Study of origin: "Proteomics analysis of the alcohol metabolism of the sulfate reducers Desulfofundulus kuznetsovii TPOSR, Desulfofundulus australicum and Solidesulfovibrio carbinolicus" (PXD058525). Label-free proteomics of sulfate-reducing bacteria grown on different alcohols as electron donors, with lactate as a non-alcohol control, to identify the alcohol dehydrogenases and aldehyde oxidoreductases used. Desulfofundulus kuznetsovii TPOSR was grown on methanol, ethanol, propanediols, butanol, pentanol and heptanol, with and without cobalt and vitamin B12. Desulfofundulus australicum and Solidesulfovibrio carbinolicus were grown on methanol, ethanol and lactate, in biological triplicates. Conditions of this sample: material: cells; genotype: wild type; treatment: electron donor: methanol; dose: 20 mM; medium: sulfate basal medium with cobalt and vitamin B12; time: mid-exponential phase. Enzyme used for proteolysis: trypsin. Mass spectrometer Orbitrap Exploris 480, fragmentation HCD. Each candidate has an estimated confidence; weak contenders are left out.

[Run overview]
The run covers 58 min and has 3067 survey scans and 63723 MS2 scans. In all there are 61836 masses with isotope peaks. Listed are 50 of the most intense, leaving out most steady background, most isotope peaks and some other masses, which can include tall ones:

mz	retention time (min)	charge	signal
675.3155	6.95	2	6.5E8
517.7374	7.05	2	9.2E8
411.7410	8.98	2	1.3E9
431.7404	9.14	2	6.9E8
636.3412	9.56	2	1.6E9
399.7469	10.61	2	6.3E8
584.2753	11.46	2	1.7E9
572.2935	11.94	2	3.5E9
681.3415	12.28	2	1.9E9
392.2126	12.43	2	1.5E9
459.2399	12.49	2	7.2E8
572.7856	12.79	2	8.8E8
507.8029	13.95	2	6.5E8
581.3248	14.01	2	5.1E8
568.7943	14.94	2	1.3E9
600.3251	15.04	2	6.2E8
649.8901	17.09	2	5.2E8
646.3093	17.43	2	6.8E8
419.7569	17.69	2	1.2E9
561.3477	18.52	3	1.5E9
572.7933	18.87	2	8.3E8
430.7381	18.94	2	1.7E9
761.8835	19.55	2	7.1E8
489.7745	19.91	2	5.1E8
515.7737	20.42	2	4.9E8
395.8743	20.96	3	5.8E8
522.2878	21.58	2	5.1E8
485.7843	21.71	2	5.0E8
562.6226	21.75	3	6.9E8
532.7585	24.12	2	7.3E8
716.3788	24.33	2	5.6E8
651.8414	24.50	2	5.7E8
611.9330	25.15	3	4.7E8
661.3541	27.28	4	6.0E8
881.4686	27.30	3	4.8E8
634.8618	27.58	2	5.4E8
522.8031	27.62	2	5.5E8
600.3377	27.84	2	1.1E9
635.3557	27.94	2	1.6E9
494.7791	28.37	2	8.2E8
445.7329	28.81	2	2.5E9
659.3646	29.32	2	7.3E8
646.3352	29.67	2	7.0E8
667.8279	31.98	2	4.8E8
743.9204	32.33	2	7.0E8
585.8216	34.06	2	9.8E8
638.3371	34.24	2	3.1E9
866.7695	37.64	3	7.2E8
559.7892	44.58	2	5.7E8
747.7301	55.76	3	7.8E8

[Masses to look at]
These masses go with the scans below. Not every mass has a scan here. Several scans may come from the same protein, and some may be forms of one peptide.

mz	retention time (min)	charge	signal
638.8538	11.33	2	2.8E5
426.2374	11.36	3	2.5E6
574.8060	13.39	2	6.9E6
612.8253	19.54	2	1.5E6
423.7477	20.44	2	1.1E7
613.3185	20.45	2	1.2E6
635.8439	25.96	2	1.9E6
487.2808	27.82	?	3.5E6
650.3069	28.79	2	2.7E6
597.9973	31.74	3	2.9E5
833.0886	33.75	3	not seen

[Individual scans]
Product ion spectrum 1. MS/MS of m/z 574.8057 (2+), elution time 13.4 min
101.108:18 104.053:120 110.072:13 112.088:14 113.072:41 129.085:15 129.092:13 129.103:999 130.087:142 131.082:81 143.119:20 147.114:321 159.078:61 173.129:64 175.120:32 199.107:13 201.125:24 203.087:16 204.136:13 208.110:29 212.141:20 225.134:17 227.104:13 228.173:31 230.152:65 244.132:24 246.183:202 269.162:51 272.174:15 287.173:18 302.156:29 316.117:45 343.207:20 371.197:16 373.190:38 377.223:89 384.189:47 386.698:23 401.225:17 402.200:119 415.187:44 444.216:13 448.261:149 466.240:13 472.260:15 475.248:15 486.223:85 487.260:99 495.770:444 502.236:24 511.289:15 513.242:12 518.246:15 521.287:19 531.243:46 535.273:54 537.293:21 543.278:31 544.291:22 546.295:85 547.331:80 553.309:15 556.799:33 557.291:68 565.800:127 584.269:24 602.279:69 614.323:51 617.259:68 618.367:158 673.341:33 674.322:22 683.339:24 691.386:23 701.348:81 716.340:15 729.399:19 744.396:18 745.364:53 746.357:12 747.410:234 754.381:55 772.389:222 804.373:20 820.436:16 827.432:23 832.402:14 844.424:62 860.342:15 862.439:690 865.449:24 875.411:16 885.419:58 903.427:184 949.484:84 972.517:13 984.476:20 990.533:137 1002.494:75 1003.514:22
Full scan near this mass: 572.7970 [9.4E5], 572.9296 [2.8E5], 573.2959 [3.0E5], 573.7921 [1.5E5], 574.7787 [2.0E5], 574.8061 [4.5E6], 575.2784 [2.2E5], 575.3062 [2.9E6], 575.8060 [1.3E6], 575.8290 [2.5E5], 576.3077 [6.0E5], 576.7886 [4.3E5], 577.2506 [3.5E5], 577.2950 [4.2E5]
Matches:
  GTKDEAVAMVK, very strong, 99%
Fragment assignments: 101.108 [imm. K], 104.053 [imm. M], 129.103 [y1-H2O], 130.087 [y1-NH3], 131.082 [a2], 147.114 [y1], 159.078 [b2], 203.087 [int(AM)], 212.141 [int(TK-H2O)], 228.173 [y2-H2O], 230.152 [int(TK)], 244.132 [int(KD)], 246.183 [y2], 269.162 [b3-H2O], 287.173 [b3], 302.156 [int(VAM)], 316.117 [int(DEA)], 371.197 [int(EAVA)], 373.190 [int(AVAM)], 377.223 [y3], 384.189 [b4-H2O], 386.698 [b8++], 401.225 [int(VAMV)], 402.200 [b4], 415.187 [int(DEAV)], 448.261 [y4], 487.260 [y9-NH3++], 495.770 [y9++], 531.243 [b5], 537.293 [y10-H2O++], 546.295 [y10++], 547.331 [y5], 565.800 [prec-H2O++], 584.269 [b6-H2O], 602.279 [b6], 618.367 [y6], 683.339 [b7-H2O], 701.348 [b7], 729.399 [y7-H2O], 744.396 [a8], 747.410 [y7], 754.381 [b8-H2O], 772.389 [b8], 844.424 [y8-H2O], 862.439 [y8], 885.419 [b9-H2O], 903.427 [b9], 972.517 [y9-H2O], 990.533 [y9], 1002.494 [b10]

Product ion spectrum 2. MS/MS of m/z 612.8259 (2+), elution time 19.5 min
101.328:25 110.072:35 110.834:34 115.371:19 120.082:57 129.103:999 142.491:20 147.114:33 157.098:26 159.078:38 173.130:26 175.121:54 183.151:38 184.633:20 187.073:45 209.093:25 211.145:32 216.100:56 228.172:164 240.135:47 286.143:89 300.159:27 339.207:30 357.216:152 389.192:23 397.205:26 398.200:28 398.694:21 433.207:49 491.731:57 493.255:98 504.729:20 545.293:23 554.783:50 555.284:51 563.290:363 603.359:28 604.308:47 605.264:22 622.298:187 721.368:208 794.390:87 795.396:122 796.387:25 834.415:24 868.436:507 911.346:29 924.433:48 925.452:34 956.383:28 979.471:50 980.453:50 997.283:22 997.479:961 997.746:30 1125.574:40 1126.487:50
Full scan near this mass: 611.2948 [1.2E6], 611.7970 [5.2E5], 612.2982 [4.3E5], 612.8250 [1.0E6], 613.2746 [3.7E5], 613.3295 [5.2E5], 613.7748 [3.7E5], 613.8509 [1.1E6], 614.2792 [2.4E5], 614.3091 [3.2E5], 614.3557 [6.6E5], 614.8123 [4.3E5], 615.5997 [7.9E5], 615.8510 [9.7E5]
Matches:
  VKEFVENGFR, very strong, 99%
Fragment assignments: 120.082 [imm. F], 175.121 [y1], 211.145 [b2-NH3], 228.172 [b2], 339.207 [b3-H2O], 357.216 [b3], 493.255 [y4], 554.783 [y9-NH3++], 555.284 [y9-NH3++ 13C], 563.290 [y9++], 603.359 [b5], 604.308 [prec-NH3++], 605.264 [y5-NH3], 622.298 [y5], 721.368 [y6], 868.436 [y7], 979.471 [y8-H2O], 980.453 [y8-NH3], 997.479 [y8], 1125.574 [y9]

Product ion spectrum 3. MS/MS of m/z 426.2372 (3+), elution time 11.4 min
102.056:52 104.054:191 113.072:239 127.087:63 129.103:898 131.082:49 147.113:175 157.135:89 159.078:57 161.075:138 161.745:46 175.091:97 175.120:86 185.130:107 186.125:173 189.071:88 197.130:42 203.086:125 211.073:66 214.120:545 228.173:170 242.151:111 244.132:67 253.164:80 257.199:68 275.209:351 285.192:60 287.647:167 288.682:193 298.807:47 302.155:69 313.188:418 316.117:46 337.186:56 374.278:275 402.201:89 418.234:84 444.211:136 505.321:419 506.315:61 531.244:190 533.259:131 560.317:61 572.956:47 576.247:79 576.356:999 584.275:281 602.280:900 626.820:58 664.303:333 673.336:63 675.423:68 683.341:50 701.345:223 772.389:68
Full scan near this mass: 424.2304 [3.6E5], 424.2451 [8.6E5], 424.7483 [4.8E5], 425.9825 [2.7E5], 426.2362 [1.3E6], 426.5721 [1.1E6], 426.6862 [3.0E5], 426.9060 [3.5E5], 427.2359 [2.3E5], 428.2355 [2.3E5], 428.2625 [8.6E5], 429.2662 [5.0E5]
Against scan 1, the neutral mass is about 128.09 Da heavier. Shared peaks include scan 1's b2, b4, b5, b6, b7, b8 and y1. Shifted by that mass: scan 1's y2 to 374.278 (y3 here), y3 to 505.321 (y4 here), y4 to 576.356 (y5 here), y5 to 675.423 (y6 here).
Matches:
  GTKDEAVAMVKK, very strong, 99%
Fragment assignments: 102.056 [imm. E], 104.054 [imm. M], 129.103 [y1-H2O], 131.082 [a2], 147.113 [y1], 159.078 [b2], 175.091 [int(AM-CO)], 203.086 [int(AM)], 228.173 [int(VK)], 242.151 [int(AVA)], 244.132 [int(KD)], 253.164 [y4++], 257.199 [y2-H2O], 275.209 [y2], 288.682 [y5++], 302.155 [int(VAM)], 316.117 [int(DEA)], 374.278 [y3], 402.201 [b4], 444.211 [int(KDEA)], 505.321 [y4], 531.244 [b5], 576.356 [y5], 584.275 [b6-H2O], 602.280 [b6], 675.423 [y6], 683.341 [b7-H2O], 701.345 [b7], 772.389 [b8]

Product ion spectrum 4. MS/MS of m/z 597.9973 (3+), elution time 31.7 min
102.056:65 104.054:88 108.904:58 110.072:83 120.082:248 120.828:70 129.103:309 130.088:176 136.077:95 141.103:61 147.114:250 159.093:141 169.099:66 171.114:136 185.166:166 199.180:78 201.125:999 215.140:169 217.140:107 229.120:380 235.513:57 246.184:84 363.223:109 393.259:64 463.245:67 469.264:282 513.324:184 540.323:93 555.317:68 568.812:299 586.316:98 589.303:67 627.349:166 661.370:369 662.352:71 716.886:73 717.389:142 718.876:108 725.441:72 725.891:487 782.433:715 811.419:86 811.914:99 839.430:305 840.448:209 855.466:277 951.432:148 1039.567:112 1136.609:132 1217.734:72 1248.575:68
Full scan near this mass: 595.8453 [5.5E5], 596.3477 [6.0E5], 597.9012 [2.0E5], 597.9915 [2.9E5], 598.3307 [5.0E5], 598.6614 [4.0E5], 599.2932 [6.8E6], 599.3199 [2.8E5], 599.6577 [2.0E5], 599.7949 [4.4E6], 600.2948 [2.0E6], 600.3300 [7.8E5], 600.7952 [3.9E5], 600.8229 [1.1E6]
Matches:
  DLLELRDPDGKFFVK, very strong, 99%
Fragment assignments: 102.056 [imm. E], 120.082 [imm. F], 129.103 [y1-H2O], 130.088 [y1-NH3], 147.114 [y1], 201.125 [a2], 229.120 [b2], 246.184 [y2], 363.223 [y6++], 469.264 [y8++], 540.323 [y4], 661.370 [y11++], 716.886 [y12-H2O++], 717.389 [y12-NH3++], 725.441 [y6], 725.891 [y12++], 782.433 [y13++], 855.466 [b7]

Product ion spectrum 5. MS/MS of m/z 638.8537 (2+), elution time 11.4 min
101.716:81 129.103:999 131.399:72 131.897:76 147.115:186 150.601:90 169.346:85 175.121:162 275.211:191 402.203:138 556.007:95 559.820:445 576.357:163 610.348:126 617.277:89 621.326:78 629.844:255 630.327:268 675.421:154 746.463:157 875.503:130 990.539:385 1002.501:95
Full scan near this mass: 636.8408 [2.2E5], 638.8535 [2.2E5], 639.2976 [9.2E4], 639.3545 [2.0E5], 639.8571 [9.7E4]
The same neutral mass as scan 3, in a different charge state and at about the same time. Recurring here: that scan's b4, y1, y2, y5 and y6.
Matches:
  GTKDEAVAMVKK, very strong, 99%
Fragment assignments: 129.103 [y1-H2O], 147.115 [y1], 275.211 [y2], 402.203 [b4], 559.820 [y10++], 576.357 [y5], 610.348 [y11++], 629.844 [prec-H2O++], 630.327 [prec-NH3++], 675.421 [y6], 746.463 [y7], 875.503 [y8], 990.539 [y9], 1002.501 [b10]

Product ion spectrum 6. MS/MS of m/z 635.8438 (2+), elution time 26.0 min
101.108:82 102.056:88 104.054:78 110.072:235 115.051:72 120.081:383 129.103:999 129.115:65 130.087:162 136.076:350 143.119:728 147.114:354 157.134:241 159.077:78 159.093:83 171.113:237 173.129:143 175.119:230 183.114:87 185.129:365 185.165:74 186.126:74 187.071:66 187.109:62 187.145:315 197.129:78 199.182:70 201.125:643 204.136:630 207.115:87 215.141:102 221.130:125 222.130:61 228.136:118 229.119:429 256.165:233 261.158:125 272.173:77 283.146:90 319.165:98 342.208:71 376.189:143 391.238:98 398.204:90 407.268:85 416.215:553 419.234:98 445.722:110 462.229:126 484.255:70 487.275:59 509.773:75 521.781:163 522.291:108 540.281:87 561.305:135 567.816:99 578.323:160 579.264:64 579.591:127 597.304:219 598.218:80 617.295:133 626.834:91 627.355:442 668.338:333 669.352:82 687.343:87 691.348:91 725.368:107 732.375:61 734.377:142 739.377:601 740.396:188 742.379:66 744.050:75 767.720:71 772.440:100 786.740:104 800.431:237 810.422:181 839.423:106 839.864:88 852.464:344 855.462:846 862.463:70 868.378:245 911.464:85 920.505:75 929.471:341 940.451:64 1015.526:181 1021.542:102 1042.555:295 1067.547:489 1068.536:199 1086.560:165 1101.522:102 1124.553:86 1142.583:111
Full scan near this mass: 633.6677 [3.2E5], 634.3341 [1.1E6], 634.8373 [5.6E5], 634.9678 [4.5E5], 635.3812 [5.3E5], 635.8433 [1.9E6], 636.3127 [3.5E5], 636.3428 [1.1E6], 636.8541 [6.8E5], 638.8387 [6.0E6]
Against scan 4, the neutral mass is about 521.30 Da lighter. Shared peaks include that scan's b2, b7 and y1. Shifted by that mass, divided by the ion's charge: that scan's y13++ to 521.781 (y9++ here).
Matches:
  DLLELRDPDGK, strong, 90%
Fragment assignments: 101.108 [imm. K], 102.056 [imm. E], 129.103 [y1-H2O], 129.115 [imm. R], 130.087 [y1-NH3], 147.114 [y1], 186.126 [y2-H2O], 187.109 [y2-NH3], 201.125 [a2], 204.136 [y2], 229.119 [b2], 319.165 [y3], 342.208 [b3], 398.204 [y4-H2O], 416.215 [y4], 419.234 [b7-H2O++], 521.781 [y9++], 578.323 [y10++], 626.834 [prec-H2O++], 687.343 [y6], 800.431 [y7], 855.462 [b7], 911.464 [y8-H2O], 929.471 [y8], 1042.555 [y9], 1067.547 [b9], 1124.553 [b10]

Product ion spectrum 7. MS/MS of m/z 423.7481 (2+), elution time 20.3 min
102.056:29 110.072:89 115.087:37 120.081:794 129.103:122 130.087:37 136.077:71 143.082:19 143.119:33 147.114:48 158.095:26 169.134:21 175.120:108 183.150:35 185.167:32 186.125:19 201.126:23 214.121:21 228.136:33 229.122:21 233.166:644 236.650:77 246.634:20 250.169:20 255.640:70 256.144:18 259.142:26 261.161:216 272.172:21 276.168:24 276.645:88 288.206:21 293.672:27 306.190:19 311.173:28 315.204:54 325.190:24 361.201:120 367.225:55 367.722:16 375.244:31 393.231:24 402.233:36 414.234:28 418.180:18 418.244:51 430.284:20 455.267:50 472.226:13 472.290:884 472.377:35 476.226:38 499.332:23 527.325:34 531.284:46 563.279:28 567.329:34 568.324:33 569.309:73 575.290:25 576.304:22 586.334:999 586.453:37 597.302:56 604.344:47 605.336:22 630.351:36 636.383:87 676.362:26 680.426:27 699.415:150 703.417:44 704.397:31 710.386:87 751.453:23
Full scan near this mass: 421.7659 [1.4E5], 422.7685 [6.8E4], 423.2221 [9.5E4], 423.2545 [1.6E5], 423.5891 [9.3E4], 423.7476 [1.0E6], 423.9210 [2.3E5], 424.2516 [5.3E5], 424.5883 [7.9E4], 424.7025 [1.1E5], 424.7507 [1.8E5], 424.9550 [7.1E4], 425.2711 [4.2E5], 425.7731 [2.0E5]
Matches:
  FLNPVTR, strong, 90%
Fragment assignments: 120.081 [imm. F], 158.095 [y1-NH3], 175.120 [y1], 201.126 [int(VT)], 228.136 [y4-NH3++], 233.166 [a2], 236.650 [y4++], 259.142 [y2-NH3], 261.161 [b2], 276.168 [y2], 293.672 [y5++], 311.173 [int(NPV)], 325.190 [int(LNP)], 455.267 [y4-NH3], 472.290 [y4], 568.324 [y5-H2O], 569.309 [y5-NH3], 586.334 [y5], 699.415 [y6]

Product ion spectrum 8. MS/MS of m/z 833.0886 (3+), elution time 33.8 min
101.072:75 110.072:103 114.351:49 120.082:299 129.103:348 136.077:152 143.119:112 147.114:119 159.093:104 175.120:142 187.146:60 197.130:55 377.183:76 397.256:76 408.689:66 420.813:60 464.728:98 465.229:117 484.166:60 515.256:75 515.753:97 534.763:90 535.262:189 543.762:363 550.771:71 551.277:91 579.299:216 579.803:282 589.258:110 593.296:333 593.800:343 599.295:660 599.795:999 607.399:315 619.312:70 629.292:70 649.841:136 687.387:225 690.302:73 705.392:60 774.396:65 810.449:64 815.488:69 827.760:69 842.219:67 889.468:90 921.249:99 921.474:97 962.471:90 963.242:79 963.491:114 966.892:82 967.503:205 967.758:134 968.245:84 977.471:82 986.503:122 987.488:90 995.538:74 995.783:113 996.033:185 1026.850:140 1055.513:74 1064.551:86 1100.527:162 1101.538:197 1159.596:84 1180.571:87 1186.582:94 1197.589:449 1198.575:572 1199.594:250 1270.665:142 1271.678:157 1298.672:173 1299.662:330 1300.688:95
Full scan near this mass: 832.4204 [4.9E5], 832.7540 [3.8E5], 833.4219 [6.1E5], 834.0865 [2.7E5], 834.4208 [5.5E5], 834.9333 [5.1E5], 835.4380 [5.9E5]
Matches:
  GRDYHWLTGVIPPEALTPDSDR with an M+2 precursor, strong, 90%
Fragment assignments: 110.072 [imm. H], 136.077 [imm. Y], 159.093 [imm. W], 175.120 [y1], 377.183 [y3], 464.728 [b7++], 465.229 [b7++ 13C], 515.256 [b8++], 515.753 [b8++ 13C], 534.763 [b9-H2O++], 535.262 [b9-H2O++ 13C], 543.762 [b9++], 550.771 [y10++], 551.277 [y10++ 13C], 589.258 [y5], 593.296 [b10++], 593.800 [b10++ 13C], 599.295 [y11++], 599.795 [y11++ 13C], 629.292 [b5], 649.841 [b11++], 690.302 [y6], 1100.527 [y10], 1101.538 [y10 13C], 1180.571 [y11-NH3], 1197.589 [y11], 1298.672 [b11]

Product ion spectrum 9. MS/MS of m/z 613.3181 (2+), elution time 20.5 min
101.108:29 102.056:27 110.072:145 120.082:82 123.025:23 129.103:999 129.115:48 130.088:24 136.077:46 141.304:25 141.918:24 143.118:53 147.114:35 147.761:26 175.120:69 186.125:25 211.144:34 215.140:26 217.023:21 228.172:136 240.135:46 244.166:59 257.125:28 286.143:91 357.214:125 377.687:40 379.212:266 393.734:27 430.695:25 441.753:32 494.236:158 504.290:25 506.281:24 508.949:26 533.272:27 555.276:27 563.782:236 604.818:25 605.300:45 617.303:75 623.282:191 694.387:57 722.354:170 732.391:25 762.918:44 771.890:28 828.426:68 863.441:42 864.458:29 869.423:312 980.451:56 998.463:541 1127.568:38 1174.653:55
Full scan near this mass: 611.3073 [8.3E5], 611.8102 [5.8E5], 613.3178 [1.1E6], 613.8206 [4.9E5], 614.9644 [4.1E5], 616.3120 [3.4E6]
Against scan 2, the neutral mass is about 0.98 Da heavier. Recurring here: that scan's b2, b3 and y1. Moved by the same mass: scan 2's y4 to 494.236, y5 to 623.282, y6 to 722.354, y7 to 869.423, y8 to 998.463.
Matches:
  VKEFVEN(deam)GFR, very strong, 99%
Fragment assignments: 101.108 [imm. K], 102.056 [imm. E], 120.082 [imm. F], 129.115 [imm. R], 175.120 [y1], 211.144 [b2-NH3], 228.172 [b2], 357.214 [b3], 379.212 [y3], 494.236 [y4], 504.290 [b4], 555.276 [y9-NH3++], 563.782 [y9++], 623.282 [y5], 722.354 [y6], 732.391 [b6], 869.423 [y7], 980.451 [y8-H2O], 998.463 [y8]

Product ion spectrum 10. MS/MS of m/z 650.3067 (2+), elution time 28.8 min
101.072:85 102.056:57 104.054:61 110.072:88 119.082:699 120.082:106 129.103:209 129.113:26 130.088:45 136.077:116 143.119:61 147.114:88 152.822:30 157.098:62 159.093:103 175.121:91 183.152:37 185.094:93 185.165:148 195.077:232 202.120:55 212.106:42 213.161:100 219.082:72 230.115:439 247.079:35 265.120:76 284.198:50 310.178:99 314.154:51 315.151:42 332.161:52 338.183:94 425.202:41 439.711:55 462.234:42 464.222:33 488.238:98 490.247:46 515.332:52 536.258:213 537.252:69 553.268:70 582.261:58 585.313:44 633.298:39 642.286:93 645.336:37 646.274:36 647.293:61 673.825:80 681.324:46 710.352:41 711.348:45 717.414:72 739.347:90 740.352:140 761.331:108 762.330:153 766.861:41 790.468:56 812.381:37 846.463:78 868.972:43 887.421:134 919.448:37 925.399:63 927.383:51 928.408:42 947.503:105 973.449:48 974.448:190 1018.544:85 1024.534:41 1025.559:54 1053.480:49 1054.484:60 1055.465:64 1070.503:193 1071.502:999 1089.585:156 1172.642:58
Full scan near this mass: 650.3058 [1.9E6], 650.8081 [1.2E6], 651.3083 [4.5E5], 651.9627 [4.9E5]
Matches:
  TQPSFWQDYK, very strong, 99%
Fragment assignments: 101.072 [imm. Q], 120.082 [imm. F], 129.103 [y1-H2O], 130.088 [y1-NH3], 136.077 [imm. Y], 147.114 [y1], 159.093 [imm. W], 202.120 [a2], 212.106 [b2-H2O], 230.115 [b2], 310.178 [y2], 425.202 [y3], 553.268 [y4], 739.347 [y5], 973.449 [y7], 1053.480 [y8-NH3], 1054.484 [y8-NH3 13C], 1070.503 [y8]

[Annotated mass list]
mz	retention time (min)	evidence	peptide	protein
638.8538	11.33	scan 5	GTKDEAVAMVKK	Histidine kinase (A0A4P6HMX2)
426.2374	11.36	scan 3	GTKDEAVAMVKK	Histidine kinase (A0A4P6HMX2)
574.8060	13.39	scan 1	GTKDEAVAMVK	Histidine kinase (A0A4P6HMX2)
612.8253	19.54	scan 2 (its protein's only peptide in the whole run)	VKEFVENGFR	surE (rests on one peptide)
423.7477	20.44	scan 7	FLNPVTR	Histidine kinase (A0A4P6HMX2)
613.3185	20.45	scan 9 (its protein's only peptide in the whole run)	VKEFVEN(deam)GFR	surE (rests on one peptide)
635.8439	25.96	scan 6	DLLELRDPDGK	Histidine kinase (A0A4P6HMX2)
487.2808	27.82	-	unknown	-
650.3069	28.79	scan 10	TQPSFWQDYK	Histidine kinase (A0A4P6HMX2)
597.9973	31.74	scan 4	DLLELRDPDGKFFVK	Histidine kinase (A0A4P6HMX2)
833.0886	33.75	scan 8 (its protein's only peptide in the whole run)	GRDYHWLTGVIPPEALTPDSDR with an M+2 precursor	surE (rests on one peptide)

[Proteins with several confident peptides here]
- Scans 1, 3, 4, 5, 6, 7 and 10: 6 peptides of Histidine kinase (C3Y92_15635, A0A4P6HMX2, Solidesulfovibrio carbinolicus). These scans cover residues 26-37, 90-104 and 112-128 of its 153 residues.
- Scans 2, 8 and 9: 2 peptides of 5'-nucleotidase SurE (surE, A0A4P6HMA3, Solidesulfovibrio carbinolicus). These scans cover residues 54-63 and 198-219 of its 255 residues.